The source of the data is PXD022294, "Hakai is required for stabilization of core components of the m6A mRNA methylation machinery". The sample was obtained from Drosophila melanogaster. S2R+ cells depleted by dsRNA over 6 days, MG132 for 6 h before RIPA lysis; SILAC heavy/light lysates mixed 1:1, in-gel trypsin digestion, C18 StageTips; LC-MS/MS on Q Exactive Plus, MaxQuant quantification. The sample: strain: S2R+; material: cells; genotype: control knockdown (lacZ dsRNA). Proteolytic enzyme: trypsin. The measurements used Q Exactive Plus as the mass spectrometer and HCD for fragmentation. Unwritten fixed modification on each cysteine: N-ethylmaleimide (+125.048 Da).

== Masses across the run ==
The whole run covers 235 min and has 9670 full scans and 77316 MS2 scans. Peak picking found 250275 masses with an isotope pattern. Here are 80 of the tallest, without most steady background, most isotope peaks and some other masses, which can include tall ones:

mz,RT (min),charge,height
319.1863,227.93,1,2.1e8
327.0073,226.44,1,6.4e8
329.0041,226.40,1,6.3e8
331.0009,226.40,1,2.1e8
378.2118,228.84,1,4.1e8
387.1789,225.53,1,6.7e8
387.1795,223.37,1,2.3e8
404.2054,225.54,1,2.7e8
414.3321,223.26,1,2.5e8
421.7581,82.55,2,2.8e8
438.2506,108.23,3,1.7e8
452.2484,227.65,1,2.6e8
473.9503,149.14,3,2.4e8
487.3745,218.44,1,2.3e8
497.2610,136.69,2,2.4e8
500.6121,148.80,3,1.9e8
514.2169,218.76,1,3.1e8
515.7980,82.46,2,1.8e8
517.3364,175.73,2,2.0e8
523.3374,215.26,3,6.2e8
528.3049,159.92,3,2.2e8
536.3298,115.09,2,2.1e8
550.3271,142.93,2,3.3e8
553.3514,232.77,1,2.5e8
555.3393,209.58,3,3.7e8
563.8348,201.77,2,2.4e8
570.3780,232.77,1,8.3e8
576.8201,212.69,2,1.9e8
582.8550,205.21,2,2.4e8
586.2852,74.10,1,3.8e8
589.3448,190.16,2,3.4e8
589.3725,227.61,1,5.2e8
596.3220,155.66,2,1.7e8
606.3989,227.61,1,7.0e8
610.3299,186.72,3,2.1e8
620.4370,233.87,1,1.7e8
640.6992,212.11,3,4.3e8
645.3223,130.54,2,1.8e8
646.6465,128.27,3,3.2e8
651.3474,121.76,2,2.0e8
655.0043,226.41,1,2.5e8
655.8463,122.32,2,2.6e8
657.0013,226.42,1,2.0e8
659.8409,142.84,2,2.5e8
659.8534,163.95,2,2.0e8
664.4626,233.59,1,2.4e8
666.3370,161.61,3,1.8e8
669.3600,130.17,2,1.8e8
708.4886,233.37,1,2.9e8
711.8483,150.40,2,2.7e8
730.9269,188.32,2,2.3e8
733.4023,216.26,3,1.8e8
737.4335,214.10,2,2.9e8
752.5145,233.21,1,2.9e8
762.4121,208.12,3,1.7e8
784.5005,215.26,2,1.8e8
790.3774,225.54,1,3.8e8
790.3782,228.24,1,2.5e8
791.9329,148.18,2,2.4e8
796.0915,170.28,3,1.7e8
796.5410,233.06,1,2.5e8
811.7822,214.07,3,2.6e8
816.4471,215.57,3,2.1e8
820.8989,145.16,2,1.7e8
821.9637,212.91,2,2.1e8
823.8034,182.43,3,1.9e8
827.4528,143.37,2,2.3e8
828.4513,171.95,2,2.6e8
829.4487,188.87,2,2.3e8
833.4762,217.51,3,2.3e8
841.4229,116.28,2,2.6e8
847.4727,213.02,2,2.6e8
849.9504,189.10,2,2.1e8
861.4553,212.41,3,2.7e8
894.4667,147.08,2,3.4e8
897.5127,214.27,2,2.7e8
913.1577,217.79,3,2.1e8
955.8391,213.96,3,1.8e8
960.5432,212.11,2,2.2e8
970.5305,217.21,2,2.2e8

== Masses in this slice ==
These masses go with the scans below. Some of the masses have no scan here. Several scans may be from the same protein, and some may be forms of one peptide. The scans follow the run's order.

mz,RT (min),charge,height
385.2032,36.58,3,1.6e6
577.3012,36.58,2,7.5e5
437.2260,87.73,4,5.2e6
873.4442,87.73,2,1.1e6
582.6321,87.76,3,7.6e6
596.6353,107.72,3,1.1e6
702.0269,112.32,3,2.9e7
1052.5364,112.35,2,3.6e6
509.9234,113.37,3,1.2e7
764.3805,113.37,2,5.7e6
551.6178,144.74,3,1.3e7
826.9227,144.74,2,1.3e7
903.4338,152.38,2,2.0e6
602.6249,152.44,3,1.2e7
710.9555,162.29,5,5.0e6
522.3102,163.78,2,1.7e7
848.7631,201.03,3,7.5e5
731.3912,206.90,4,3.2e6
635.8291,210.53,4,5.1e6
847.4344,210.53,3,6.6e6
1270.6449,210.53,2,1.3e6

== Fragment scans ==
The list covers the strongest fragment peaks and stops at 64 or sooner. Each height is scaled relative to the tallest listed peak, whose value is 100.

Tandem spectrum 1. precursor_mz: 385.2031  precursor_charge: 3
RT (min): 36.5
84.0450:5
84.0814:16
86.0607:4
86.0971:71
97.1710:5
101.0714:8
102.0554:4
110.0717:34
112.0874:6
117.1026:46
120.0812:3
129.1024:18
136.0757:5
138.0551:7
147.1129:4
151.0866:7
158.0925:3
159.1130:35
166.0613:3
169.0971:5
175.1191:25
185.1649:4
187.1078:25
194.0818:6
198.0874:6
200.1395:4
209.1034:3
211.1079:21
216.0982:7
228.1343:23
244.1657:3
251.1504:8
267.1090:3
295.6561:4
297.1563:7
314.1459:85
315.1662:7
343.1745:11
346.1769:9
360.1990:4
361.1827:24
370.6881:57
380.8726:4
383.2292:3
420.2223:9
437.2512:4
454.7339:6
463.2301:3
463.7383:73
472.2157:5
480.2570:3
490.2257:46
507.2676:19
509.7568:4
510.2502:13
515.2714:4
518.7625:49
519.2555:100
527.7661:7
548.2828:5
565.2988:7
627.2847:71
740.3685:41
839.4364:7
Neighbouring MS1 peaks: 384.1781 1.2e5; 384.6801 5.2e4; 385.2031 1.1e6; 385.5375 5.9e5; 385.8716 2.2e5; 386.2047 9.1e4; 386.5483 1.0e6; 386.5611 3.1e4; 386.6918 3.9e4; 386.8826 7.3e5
Proposed peptide: VQSVIHEGER
Confidence: 0.99
Annotation: imm(E-H2O) at 84.05, imm(L/I) at 86.10, imm(Q) at 101.07, imm(E) at 102.06, imm(H) at 110.07, imm(R-NH3) at 112.09, y(1)-NH3 at 158.09, internal SV-CO at 159.11, internal SV-H2O at 169.10, y(1) at 175.12, internal SV at 187.11, internal QS-H2O at 198.09, a(2) at 200.14, b(2)-NH3 at 211.11, internal QS at 216.10, b(2) at 228.13, internal IH at 251.15, internal HE at 267.11, b(3)-H2O at 297.16, y(5)++ at 314.15, b(3) at 315.17, y(3)-H2O at 343.17, y(3) at 361.18, y(6)++ at 370.69, y(7)++ at 420.22, internal SVIH at 437.25, y(8)-H2O++ at 454.73, y(8)++ at 463.74, y(4)-H2O at 472.22, y(4) at 490.23, y(9)-H2O++ at 518.76, y(9)-NH3++ at 519.26, y(9)++ at 527.77, y(5) at 627.28, y(6) at 740.37, y(7) at 839.44

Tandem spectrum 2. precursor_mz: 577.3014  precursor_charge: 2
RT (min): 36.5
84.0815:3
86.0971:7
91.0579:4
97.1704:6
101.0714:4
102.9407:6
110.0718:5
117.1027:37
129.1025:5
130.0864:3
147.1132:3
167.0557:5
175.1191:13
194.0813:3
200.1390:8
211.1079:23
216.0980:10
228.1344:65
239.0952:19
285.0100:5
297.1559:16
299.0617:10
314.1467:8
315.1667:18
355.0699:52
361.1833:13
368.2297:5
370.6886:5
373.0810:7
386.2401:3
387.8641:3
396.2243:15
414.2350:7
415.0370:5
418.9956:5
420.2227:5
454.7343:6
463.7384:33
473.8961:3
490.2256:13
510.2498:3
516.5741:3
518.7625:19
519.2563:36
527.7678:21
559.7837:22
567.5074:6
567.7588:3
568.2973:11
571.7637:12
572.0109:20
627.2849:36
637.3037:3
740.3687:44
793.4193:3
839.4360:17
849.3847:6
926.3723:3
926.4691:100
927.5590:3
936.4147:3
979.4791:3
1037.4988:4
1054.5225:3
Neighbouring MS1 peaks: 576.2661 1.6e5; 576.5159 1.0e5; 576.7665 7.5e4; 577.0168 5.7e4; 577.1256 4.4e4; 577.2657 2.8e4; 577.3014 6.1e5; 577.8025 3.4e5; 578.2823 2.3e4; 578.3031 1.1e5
The same neutral mass as scan 1, at another charge and at about the same time. Shared peaks include that scan's y(5), y(5)++, y(6), y(6)++, y(7), y(7)++, y(8)++ and y(9)++.
Proposed peptide: VQSVIHEGER
Confidence: 0.99
Annotation: imm(L/I) at 86.10, imm(Q) at 101.07, imm(H) at 110.07, y(1) at 175.12, a(2) at 200.14, b(2)-NH3 at 211.11, internal QS at 216.10, b(2) at 228.13, b(3)-H2O at 297.16, y(5)++ at 314.15, b(3) at 315.17, y(3) at 361.18, y(6)++ at 370.69, a(4) at 386.24, b(4)-H2O at 396.22, b(4) at 414.24, y(7)++ at 420.22, y(8)-H2O++ at 454.73, y(8)++ at 463.74, y(4) at 490.23, y(9)-H2O++ at 518.76, y(9)-NH3++ at 519.26, y(9)++ at 527.77, precursor-H2O++ at 568.30, y(5) at 627.28, y(6) at 740.37, b(7) at 793.42, y(7) at 839.44, y(8) at 926.47, b(9) at 979.48, y(9)-NH3 at 1037.50, y(9) at 1054.52

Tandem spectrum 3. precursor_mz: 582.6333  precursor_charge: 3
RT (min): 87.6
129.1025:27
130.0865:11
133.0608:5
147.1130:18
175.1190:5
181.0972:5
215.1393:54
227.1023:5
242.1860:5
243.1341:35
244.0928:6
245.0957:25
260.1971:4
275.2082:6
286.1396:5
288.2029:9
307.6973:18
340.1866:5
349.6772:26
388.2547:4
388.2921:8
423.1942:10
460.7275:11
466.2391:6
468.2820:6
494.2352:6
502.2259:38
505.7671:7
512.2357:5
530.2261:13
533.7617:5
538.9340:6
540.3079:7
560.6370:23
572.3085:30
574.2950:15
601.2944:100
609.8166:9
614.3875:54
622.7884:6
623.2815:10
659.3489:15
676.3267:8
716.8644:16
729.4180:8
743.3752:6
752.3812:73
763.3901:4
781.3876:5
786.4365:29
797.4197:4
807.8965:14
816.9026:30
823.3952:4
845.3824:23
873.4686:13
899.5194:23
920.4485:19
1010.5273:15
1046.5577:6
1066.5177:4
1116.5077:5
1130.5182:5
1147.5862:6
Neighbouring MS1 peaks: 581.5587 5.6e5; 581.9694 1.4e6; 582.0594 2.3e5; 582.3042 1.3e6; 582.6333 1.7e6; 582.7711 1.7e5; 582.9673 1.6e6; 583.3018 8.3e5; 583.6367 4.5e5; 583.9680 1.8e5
Proposed peptide: LEADVAHHGELADQLK
Confidence: 0.99
Annotation: y(1)-H2O at 129.10, y(1)-NH3 at 130.09, y(1) at 147.11, a(2) at 215.14, y(2)-H2O at 242.19, b(2) at 243.13, internal DQ at 244.09, y(2) at 260.20, internal ADV at 286.14, y(3) at 388.25, y(9)++ at 505.77, y(10)++ at 574.30, y(11)++ at 609.82, y(12)++ at 659.35, y(13)++ at 716.86, y(14)-H2O++ at 743.38, y(14)++ at 752.38, y(15)-H2O++ at 807.90, y(15)++ at 816.90, y(8) at 873.47, y(9) at 1010.53, y(10) at 1147.59

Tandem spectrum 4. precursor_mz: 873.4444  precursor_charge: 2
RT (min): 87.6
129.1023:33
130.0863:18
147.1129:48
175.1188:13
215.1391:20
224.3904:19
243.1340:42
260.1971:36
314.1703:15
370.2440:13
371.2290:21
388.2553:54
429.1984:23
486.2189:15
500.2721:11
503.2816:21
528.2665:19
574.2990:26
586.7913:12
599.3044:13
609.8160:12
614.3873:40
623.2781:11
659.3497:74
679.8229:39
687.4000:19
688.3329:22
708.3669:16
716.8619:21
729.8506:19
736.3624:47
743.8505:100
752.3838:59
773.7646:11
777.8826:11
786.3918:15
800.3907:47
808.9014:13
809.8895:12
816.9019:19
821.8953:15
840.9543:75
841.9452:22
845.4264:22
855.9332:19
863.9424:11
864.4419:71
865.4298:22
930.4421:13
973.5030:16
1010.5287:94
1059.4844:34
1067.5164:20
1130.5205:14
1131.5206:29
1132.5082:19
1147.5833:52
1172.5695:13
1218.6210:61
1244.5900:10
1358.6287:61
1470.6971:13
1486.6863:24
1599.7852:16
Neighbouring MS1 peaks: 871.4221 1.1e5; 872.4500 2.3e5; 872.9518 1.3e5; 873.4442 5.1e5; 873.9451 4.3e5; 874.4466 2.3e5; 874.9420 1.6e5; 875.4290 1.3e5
Same neutral mass as scan 3, in a different charge state and at about the same time. Recurring here: scan 3's y(9), y(10), y(10)++, y(11)++, y(12)++, y(13)++, y(14)++ and y(15)++.
Proposed peptide: LEADVAHHGELADQLK
Confidence: 0.99
Annotation: y(1)-H2O at 129.10, y(1)-NH3 at 130.09, y(1) at 147.11, a(2) at 215.14, b(2) at 243.13, y(2) at 260.20, b(3) at 314.17, y(3)-H2O at 370.24, y(3)-NH3 at 371.23, y(3) at 388.26, b(4) at 429.20, a(5) at 500.27, y(4) at 503.28, b(5) at 528.27, y(10)++ at 574.30, b(11)++ at 586.79, b(6) at 599.30, y(11)++ at 609.82, y(12)++ at 659.35, b(13)++ at 679.82, y(6) at 687.40, a(7) at 708.37, y(13)++ at 716.86, b(7) at 736.36, b(14)++ at 743.85, y(14)++ at 752.38, b(15)++ at 800.39, y(15)++ at 816.90, precursor-H2O++ at 864.44, b(9) at 930.44, y(9) at 1010.53, b(10) at 1059.48, y(10) at 1147.58, b(11) at 1172.57, y(11) at 1218.62, b(13) at 1358.63, b(14) at 1486.69, b(15) at 1599.79

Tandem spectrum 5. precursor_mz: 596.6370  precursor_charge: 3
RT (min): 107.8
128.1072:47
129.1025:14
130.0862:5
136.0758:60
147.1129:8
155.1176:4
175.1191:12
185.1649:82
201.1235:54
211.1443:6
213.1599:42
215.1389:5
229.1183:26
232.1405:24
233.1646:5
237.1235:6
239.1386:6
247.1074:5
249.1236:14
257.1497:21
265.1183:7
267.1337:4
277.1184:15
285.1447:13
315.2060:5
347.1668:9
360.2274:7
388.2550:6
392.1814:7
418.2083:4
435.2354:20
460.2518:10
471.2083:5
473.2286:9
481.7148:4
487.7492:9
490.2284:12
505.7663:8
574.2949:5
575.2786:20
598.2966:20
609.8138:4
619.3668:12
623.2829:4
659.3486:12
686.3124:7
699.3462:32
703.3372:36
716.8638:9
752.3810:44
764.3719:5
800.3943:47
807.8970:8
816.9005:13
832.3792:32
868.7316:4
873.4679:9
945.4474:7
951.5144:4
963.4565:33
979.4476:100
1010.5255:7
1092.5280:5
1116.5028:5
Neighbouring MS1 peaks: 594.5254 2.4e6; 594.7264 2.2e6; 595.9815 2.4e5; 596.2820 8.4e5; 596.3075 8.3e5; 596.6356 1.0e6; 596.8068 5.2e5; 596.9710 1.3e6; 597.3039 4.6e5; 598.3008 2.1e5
Compared with scan 3, the neutral mass is about 42.01 Da heavier. The peaks in common include scan 3's y(9), y(9)++, y(10)++, y(11)++, y(12)++, y(13)++, y(14)++ and y(15)++. Moved by the same mass: that scan's b(2) to 285.14.
Proposed peptide: [Acetyl]-LEADVAHHGELADQLK
Confidence: 0.75
Annotation: a(1) at 128.11, y(1)-H2O at 129.10, y(1)-NH3 at 130.09, y(1) at 147.11, a(2) at 257.15, b(2)-H2O at 267.13, b(2) at 285.14, y(3) at 388.26, b(4) at 471.21, y(9)++ at 505.77, y(10)++ at 574.29, y(11)++ at 609.81, y(12)++ at 659.35, y(13)++ at 716.86, y(14)++ at 752.38, y(15)-H2O++ at 807.90, y(15)++ at 816.90, y(8) at 873.47, y(9) at 1010.53

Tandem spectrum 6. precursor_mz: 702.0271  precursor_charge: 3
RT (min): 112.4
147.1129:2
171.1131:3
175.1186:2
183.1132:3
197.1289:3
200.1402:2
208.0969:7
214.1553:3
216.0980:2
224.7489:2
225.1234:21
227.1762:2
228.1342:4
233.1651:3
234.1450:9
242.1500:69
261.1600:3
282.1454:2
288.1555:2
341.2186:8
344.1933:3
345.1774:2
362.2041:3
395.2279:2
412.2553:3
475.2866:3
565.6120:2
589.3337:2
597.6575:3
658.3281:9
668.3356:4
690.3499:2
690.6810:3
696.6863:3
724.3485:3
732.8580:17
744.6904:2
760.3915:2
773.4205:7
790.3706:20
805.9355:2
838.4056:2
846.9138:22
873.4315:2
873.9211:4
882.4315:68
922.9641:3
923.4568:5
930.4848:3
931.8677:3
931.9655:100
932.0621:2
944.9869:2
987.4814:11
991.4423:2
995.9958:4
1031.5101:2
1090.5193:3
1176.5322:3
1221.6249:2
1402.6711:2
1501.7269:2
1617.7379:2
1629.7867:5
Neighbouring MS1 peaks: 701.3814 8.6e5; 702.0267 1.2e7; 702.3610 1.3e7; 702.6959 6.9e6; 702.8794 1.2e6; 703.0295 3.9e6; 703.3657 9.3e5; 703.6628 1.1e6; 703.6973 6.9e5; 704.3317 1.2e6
Proposed peptide: LQVALDENYREPSNLQSK
Confidence: 0.99
Annotation: y(1) at 147.11, internal VA at 171.11, internal QV-CO at 200.14, a(2) at 214.16, internal QS at 216.10, b(2)-NH3 at 225.12, internal QV at 228.13, y(2) at 234.15, b(2) at 242.15, b(3) at 341.22, y(3)-H2O at 344.19, y(3)-NH3 at 345.18, y(3) at 362.20, b(4)-NH3 at 395.23, b(4) at 412.26, y(4) at 475.29, y(5) at 589.33, y(11)++ at 668.34, y(12)-NH3++ at 724.35, y(12)++ at 732.86, y(7) at 773.42, y(13)++ at 790.37, y(14)-NH3++ at 838.41, y(14)++ at 846.91, y(15)-H2O++ at 873.43, y(15)-NH3++ at 873.92, y(15)++ at 882.43, y(16)-H2O++ at 922.96, y(16)-NH3++ at 923.46, y(16)++ at 931.97, y(17)-NH3++ at 987.48, y(17)++ at 996.00, y(10) at 1221.62, b(14) at 1629.79

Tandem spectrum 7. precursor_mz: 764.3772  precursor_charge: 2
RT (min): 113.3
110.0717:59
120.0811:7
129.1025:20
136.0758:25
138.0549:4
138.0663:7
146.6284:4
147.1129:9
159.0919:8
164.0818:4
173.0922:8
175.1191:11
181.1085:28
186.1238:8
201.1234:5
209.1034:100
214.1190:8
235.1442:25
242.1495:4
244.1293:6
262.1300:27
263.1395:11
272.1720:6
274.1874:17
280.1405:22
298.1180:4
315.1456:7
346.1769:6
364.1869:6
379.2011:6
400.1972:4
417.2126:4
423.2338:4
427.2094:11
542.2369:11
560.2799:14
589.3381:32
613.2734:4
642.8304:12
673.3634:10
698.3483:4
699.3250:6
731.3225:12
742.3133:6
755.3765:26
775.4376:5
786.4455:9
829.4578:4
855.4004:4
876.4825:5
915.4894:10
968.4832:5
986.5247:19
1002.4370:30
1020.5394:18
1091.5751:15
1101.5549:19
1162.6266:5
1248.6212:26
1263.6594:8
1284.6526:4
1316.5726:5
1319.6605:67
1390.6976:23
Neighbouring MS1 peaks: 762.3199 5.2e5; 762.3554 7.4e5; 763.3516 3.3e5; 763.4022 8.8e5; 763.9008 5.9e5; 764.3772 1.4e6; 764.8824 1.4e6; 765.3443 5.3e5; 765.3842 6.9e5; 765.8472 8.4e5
Proposed peptide: HAAFDAELLSNSPR
Confidence: 0.90
Annotation: imm(H) at 110.07, imm(F) at 120.08, y(1) at 175.12, a(2) at 181.11, internal LS at 201.12, b(2) at 209.10, b(3)-H2O at 262.13, y(2) at 272.17, b(3) at 280.14, b(4) at 427.21, b(5) at 542.24, y(5) at 560.28, b(6) at 613.27, y(6) at 673.36, b(7) at 742.31, precursor-H2O++ at 755.38, y(7) at 786.45, b(8) at 855.40, y(8) at 915.49, b(9) at 968.48, y(9) at 986.52, y(10) at 1101.55, y(11) at 1248.62, y(12) at 1319.66, y(13) at 1390.70
Likely also present: YVTAAGSTSVPITMK (2+), giving y(1) at 147.11, b(2) at 263.14, b(3) at 364.19, y(3) at 379.20, y(5) at 589.34, y(7) at 775.44, y(8) at 876.48, y(10) at 1020.54, y(11) at 1091.58, y(13) at 1263.66

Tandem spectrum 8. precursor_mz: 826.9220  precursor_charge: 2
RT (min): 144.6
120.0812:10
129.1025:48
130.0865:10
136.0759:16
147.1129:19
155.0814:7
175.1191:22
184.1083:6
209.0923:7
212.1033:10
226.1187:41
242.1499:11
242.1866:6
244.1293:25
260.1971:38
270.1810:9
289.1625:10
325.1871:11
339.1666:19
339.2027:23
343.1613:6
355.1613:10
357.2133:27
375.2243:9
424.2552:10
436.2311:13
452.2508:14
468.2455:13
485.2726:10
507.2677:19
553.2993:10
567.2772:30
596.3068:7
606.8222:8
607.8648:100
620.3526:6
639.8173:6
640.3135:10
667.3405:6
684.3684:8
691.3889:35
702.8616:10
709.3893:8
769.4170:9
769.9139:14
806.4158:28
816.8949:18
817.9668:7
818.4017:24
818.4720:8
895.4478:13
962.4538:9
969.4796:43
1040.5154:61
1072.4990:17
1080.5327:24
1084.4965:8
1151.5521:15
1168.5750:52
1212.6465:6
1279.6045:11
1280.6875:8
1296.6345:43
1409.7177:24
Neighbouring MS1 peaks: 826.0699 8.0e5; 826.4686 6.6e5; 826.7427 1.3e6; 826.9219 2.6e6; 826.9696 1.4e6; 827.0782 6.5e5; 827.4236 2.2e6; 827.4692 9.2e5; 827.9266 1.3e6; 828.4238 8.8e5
Proposed peptide: DKLQQAYDALAFNR
Confidence: 0.99
Annotation: imm(F) at 120.08, imm(Y) at 136.08, y(1) at 175.12, b(2)-H2O at 226.12, internal LQ at 242.15, internal KL at 242.19, b(2) at 244.13, y(2) at 289.16, b(3)-H2O at 339.20, b(3) at 357.21, y(3) at 436.23, b(4)-NH3 at 468.25, b(4) at 485.27, y(4) at 507.27, b(5)-NH3 at 596.31, y(5) at 620.35, y(11)-H2O++ at 639.82, y(11)-NH3++ at 640.31, b(6)-NH3 at 667.34, b(6) at 684.37, y(6) at 691.39, y(13)++ at 769.42, y(13)++ 13C at 769.91, y(7) at 806.42, b(8) at 962.45, y(8) at 969.48, y(9) at 1040.52, y(10)-NH3 at 1151.55, y(10) at 1168.58, y(11)-NH3 at 1279.60, y(11) at 1296.63, y(12) at 1409.72

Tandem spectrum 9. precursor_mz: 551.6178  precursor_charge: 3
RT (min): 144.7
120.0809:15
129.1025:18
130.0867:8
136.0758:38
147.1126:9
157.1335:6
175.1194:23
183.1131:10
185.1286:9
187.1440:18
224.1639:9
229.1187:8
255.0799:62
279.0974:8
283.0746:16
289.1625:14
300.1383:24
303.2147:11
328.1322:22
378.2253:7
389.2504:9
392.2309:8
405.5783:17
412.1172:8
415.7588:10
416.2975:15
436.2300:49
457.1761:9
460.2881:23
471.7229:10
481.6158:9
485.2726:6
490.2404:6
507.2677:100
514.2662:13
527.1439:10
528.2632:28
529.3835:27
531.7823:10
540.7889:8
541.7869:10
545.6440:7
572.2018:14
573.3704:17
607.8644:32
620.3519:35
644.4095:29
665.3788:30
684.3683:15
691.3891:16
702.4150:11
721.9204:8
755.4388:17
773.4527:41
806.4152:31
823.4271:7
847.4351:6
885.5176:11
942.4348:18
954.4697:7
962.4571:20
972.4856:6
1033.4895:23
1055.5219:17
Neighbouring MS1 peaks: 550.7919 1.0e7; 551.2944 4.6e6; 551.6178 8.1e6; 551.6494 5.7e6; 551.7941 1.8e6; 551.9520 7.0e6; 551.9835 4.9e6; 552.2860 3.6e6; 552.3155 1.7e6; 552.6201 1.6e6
Same neutral mass as scan 8, in a different charge state and at about the same time. Shared peaks include scan 8's b(8), y(1), y(2), y(3), y(4), y(5), y(6) and y(7).
Proposed peptide: DKLQQAYDALAFNR
Confidence: 0.98
Annotation: imm(F) at 120.08, imm(Y) at 136.08, y(1) at 175.12, y(2) at 289.16, y(3) at 436.23, b(4) at 485.27, y(4)-NH3 at 490.24, y(4) at 507.27, y(5) at 620.35, b(6) at 684.37, y(6) at 691.39, y(7) at 806.42, b(7) at 847.44, b(8) at 962.46, b(9) at 1033.49
Likely also present: CVEDLLRK (2+), giving y(1) at 147.11, y(2) at 303.21, b(2) at 328.13, y(3) at 416.30, b(3) at 457.18, y(4) at 529.38, b(4) at 572.20, y(5) at 644.41, y(6) at 773.45, b(7) at 954.47

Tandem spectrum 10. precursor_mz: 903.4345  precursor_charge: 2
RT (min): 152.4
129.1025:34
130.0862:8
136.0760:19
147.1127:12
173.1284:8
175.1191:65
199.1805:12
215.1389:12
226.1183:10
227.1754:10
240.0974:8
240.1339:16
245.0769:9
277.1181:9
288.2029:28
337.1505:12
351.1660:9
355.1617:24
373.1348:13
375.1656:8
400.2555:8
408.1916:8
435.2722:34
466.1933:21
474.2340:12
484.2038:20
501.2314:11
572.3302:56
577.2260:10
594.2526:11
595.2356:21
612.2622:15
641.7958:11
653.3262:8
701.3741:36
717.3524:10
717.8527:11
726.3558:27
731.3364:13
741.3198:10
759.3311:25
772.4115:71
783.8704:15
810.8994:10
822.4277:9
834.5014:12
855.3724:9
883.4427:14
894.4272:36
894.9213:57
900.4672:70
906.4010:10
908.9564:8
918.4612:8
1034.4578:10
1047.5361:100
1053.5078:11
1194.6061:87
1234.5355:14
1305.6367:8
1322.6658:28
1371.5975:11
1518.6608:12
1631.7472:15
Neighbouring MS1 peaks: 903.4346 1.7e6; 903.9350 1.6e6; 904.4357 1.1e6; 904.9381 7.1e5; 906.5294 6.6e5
Proposed peptide: [Gln->pyro-Glu]-QKDEQFFQAEHFLR
Confidence: 0.99
Annotation: y(1) at 175.12, b(2) at 240.13, internal DE at 245.08, y(2) at 288.20, b(3)-H2O at 337.15, b(3) at 355.16, internal DEQ at 373.13, y(3) at 435.27, b(4)-H2O at 466.19, b(4) at 484.20, internal KDEQ at 501.23, y(4) at 572.33, b(5)-H2O at 594.25, b(5)-NH3 at 595.24, b(5) at 612.26, y(10)-NH3++ at 653.33, y(5) at 701.37, y(11)-H2O++ at 717.35, y(11)-H2O++ 13C at 717.85, y(11)++ at 726.36, a(6) at 731.34, b(6)-H2O at 741.32, b(6) at 759.33, y(6) at 772.41, y(12)++ at 783.87, y(7)-NH3 at 883.44, precursor-H2O++ at 894.43, precursor-NH3++ at 894.92, y(7) at 900.47, b(7) at 906.40, b(8) at 1034.46, y(8) at 1047.54, y(9) at 1194.61, b(10) at 1234.54, y(10)-NH3 at 1305.64, y(10) at 1322.67, b(11) at 1371.60, b(12) at 1518.66, b(13) at 1631.75

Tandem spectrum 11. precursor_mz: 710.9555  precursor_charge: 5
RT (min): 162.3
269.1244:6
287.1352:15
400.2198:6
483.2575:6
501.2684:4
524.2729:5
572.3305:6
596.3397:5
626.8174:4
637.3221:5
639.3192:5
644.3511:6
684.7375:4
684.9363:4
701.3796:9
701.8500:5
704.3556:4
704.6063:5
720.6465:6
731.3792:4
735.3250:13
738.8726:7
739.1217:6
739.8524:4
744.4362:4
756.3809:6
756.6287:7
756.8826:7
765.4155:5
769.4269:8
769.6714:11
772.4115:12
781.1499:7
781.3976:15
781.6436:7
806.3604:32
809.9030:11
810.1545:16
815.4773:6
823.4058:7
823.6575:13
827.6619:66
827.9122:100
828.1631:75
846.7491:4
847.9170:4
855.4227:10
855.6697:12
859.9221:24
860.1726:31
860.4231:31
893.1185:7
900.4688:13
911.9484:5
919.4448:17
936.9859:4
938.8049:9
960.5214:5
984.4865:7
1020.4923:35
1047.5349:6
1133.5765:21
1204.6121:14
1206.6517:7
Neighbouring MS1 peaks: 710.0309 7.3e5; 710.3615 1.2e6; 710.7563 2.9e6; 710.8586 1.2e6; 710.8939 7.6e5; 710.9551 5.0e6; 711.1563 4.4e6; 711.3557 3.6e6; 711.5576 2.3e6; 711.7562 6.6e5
Proposed peptide: LEADVAHHGELADQLKQKDEQFFQAEHFLR picked at isotope +1
Confidence: 0.85
Annotation: y(8)++ at 524.27, y(4) at 572.33, y(5) at 701.38, y(17)+++ at 731.38, y(6) at 772.41, y(13)++ at 847.92, y(22)+++ at 893.12, y(7) at 900.47, y(14)++ at 911.95, y(23)+++ at 938.80, y(24)+++ at 984.49, y(8) at 1047.53

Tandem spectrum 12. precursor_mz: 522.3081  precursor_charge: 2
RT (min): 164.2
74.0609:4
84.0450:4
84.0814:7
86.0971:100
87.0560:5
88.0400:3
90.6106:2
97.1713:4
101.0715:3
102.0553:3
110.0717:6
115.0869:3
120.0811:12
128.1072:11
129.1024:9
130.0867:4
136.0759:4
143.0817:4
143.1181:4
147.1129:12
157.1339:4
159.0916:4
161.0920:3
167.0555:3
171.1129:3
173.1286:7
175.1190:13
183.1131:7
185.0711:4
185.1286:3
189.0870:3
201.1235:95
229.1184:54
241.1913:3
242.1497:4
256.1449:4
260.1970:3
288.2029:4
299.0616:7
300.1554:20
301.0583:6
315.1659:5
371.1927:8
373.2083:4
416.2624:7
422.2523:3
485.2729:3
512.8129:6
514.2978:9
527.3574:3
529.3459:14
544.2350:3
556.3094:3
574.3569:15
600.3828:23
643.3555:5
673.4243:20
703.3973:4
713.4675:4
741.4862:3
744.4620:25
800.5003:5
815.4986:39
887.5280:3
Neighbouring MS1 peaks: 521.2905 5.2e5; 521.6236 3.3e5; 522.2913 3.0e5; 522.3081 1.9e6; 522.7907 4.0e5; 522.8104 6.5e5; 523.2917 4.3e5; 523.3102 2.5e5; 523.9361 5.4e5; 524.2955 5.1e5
Proposed peptide: DLAAVSNLLK
Confidence: 0.99
Annotation: imm(K-NH3) at 84.08, imm(L/I) at 86.10, imm(N) at 87.06, a(1) at 88.04, internal AA-CO at 115.09, y(1)-H2O at 129.10, y(1)-NH3 at 130.09, internal AA at 143.08, internal AV-CO at 143.12, y(1) at 147.11, internal LA-CO at 157.13, internal AV at 171.11, internal LA at 185.13, a(2) at 201.12, b(2) at 229.12, internal AAV at 242.15, y(2) at 260.20, b(3) at 300.16, internal SNL at 315.17, b(4) at 371.19, y(5) at 574.36, y(6) at 673.42, y(7) at 744.46, y(8) at 815.50

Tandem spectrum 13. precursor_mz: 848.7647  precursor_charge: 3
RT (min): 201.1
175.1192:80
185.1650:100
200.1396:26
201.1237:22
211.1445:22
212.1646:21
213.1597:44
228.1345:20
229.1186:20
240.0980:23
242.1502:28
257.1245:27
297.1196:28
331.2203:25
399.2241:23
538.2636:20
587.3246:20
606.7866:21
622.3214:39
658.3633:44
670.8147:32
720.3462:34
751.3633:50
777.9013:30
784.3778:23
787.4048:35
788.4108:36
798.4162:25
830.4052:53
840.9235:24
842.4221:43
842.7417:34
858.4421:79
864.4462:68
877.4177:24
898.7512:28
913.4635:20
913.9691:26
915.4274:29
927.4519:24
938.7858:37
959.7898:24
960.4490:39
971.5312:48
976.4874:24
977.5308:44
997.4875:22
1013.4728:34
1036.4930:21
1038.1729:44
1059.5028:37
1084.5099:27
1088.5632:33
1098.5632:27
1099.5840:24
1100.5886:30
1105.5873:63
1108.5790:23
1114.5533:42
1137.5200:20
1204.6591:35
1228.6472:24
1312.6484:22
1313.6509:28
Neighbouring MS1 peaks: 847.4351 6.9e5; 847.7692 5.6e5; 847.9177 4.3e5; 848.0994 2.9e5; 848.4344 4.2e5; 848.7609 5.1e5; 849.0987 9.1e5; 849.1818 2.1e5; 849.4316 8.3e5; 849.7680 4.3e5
Proposed peptide: GDHFAKDEIAQQVQLLEGDW[Trp->Kynurenin]LK
Confidence: 0.35
Annotation: b(11)++ at 606.79, y(5) at 622.32, b(12)++ at 670.81, b(13)++ at 720.35, y(6) at 751.36, b(14)++ at 784.38, b(15)++ at 840.92, y(7) at 864.45, y(8) at 977.53, b(9) at 1013.47, b(10) at 1084.51, y(9)-NH3 at 1088.56, y(9) at 1105.59, y(10) at 1204.66

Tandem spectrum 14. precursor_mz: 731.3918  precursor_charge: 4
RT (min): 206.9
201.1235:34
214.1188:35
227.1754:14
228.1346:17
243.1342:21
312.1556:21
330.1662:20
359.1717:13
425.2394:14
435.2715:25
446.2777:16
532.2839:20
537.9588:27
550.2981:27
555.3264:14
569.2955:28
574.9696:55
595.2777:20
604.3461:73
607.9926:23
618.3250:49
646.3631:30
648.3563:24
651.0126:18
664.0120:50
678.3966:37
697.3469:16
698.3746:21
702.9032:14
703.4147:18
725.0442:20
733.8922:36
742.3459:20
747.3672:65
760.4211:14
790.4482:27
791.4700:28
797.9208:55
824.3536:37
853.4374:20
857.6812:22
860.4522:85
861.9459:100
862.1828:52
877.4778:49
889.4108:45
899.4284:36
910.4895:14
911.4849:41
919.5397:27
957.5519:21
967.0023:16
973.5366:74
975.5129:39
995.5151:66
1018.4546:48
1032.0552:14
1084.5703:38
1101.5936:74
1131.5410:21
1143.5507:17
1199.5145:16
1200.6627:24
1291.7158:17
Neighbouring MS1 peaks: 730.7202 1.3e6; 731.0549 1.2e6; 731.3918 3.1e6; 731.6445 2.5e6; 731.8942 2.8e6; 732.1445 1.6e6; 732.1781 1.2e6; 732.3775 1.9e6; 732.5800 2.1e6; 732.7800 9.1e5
Proposed peptide: LIRGDHFAKDEIAQQVQLLEGDWLK
Confidence: 0.99
Annotation: b(2) at 227.18, internal QV at 228.13, internal EI at 243.13, y(3) at 446.28, b(14)+++ at 532.28, b(5) at 555.33, b(15)+++ at 574.97, b(16)+++ at 607.99, y(5) at 618.33, b(12)++ at 698.37, b(13)++ at 733.89, y(6) at 747.37, b(14)++ at 797.92, b(15)-NH3++ at 853.44, y(7) at 860.45, b(15)++ at 861.95, b(8) at 910.49, b(16)++ at 911.48, b(17)-NH3++ at 967.00, y(8) at 973.54, b(17)++ at 975.51, b(18)++ at 1032.06, y(9)-NH3 at 1084.57, y(9) at 1101.59, y(10) at 1200.66
Likely also present: SLGGCKDLPFQQLKDFLR (3+), giving b(2) at 201.12, y(3) at 435.27, y(4) at 550.30, y(5) at 678.40, b(8) at 899.43, y(7) at 919.54, b(10) at 1143.55, y(10) at 1291.72

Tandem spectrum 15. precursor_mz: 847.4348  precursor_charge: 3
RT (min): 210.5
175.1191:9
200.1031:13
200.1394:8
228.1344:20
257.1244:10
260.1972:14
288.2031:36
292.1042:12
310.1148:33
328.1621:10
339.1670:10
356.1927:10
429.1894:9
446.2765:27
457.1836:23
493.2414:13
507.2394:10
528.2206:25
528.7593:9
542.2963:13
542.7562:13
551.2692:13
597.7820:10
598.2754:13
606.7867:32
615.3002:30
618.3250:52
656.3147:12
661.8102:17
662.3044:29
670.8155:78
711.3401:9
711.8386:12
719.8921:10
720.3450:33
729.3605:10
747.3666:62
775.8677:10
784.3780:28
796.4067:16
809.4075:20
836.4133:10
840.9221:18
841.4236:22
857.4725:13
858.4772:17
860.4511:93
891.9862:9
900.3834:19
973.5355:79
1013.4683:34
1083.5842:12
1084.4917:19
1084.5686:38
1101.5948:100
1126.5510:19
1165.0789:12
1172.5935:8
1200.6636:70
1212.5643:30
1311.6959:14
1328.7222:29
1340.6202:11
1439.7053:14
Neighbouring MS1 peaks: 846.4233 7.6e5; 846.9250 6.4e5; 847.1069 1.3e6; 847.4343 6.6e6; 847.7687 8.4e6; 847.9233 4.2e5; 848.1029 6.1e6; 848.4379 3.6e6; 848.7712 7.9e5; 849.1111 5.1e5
Against scan 14, the neutral mass is about 382.26 Da lighter. Recurring here: scan 14's y(3), y(5), y(6), y(7), y(8), y(9) and y(10). Moved by the same mass, divided by the ion's charge: that scan's b(8) to 528.22 (b(5) here), b(12)++ to 507.24 (b(9)++ here), b(13)++ to 542.76 (b(10)++ here), b(14)++ to 606.79 (b(11)++ here), b(15)++ to 670.82 (b(12)++ here).
Proposed peptide: GDHFAKDEIAQQVQLLEGDWLK
Confidence: 0.99
Annotation: internal AQ at 200.10, internal AK at 200.14, internal QV at 228.13, internal QQ at 257.12, y(2) at 260.20, b(3)-H2O at 292.10, b(3) at 310.11, internal AQQ at 328.16, internal QQV at 356.19, a(4) at 429.19, y(3) at 446.28, b(4) at 457.18, b(9)++ at 507.24, b(5) at 528.22, y(9)-H2O++ at 542.30, b(10)++ at 542.76, b(11)-H2O++ at 597.78, b(11)-NH3++ at 598.28, b(11)++ at 606.79, y(5) at 618.33, b(6) at 656.31, b(12)-H2O++ at 661.81, b(12)-NH3++ at 662.30, b(12)++ at 670.82, b(13)-H2O++ at 711.34, b(13)-NH3++ at 711.84, y(12)-H2O++ at 719.89, b(13)++ at 720.35, y(6)-H2O at 729.36, y(6) at 747.37, b(14)-NH3++ at 775.87, b(14)++ at 784.38, b(15)++ at 840.92, precursor-H2O+++ at 841.42, y(7) at 860.45, b(8) at 900.38, y(8) at 973.54, b(9) at 1013.47, y(9)-H2O at 1083.58, y(9)-NH3 at 1084.57, y(9) at 1101.59, y(10) at 1200.66, b(11) at 1212.56, y(11)-NH3 at 1311.70, y(11) at 1328.72, b(12) at 1340.62

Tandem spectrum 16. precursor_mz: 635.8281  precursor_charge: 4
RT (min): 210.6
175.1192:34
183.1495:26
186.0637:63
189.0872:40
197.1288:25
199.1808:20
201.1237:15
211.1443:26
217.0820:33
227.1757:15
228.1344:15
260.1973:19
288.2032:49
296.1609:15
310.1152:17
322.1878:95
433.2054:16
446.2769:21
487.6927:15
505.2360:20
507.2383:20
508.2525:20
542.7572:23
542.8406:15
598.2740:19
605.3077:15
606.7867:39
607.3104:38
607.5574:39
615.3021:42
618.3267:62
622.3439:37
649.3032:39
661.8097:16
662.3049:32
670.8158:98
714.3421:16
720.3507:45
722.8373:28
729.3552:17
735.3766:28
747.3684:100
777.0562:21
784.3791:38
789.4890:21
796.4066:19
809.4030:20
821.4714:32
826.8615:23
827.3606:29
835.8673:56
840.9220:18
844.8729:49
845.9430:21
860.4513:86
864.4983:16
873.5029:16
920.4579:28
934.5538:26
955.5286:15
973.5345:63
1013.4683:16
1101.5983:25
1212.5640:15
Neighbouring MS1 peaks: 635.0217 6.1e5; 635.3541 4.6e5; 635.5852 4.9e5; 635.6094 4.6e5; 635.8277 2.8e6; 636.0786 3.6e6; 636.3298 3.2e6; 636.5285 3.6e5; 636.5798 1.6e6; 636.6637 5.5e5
The same neutral mass as scan 15, at another charge and at about the same time. Recurring here: that scan's b(15)++, y(2), y(3), y(5), y(6), y(7), y(8) and y(9).
Proposed peptide: GDHFAKDEIAQQVQLLEGDWLK
Confidence: 0.99
Annotation: y(2) at 260.20, b(3) at 310.12, y(3) at 446.28, b(9)++ at 507.24, b(10)++ at 542.76, b(11)-NH3++ at 598.27, b(11)++ at 606.79, y(5) at 618.33, b(12)-H2O++ at 661.81, b(12)-NH3++ at 662.30, b(12)++ at 670.82, b(13)++ at 720.35, y(6)-H2O at 729.36, y(6) at 747.37, b(14)++ at 784.38, b(15)++ at 840.92, y(7) at 860.45, y(8)-H2O at 955.53, y(8) at 973.53, b(9) at 1013.47, y(9) at 1101.60, b(11) at 1212.56

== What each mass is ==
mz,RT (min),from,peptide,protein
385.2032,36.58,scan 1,VQSVIHEGER,kst
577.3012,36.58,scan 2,VQSVIHEGER,kst
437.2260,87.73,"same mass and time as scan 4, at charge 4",LEADVAHHGELADQLK,kst
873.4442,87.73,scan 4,LEADVAHHGELADQLK,kst
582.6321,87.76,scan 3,LEADVAHHGELADQLK,kst
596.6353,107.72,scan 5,[Acetyl]-LEADVAHHGELADQLK (uncertain),"kst, if the peptide is right"
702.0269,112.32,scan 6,LQVALDENYREPSNLQSK,kst
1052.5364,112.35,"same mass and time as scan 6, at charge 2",LQVALDENYREPSNLQSK,kst
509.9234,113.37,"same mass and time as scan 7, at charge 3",HAAFDAELLSNSPR,kst
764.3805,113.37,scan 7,HAAFDAELLSNSPR,kst
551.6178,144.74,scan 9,DKLQQAYDALAFNR,kst
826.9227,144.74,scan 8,DKLQQAYDALAFNR,kst
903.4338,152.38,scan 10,[Gln->pyro-Glu]-QKDEQFFQAEHFLR,kst
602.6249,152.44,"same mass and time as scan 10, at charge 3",[Gln->pyro-Glu]-QKDEQFFQAEHFLR,kst
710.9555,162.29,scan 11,LEADVAHHGELADQLKQKDEQFFQAEHFLR picked at isotope +1,kst
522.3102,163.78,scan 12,DLAAVSNLLK,kst
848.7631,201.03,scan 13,GDHFAKDEIAQQVQLLEGDW[Trp->Kynurenin]LK (only a guess),"kst, if the peptide is right"
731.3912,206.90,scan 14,LIRGDHFAKDEIAQQVQLLEGDWLK,kst
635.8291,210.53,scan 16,GDHFAKDEIAQQVQLLEGDWLK,kst
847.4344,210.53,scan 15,GDHFAKDEIAQQVQLLEGDWLK,kst
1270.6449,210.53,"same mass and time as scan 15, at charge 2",GDHFAKDEIAQQVQLLEGDWLK,kst

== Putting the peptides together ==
- Scans 1, 2, 3, 4, 6, 7, 8, 9, 10, 11, 12, 14, 15 and 16: 10 peptides of Karst, isoform E (kst, A8JNJ6). These scans cover residues 2849-2866, 2870-2918, 2928-2941, 2965-2974 and 2979-3008 of its 4337 residues. Scans 5 and 13 may belong here too.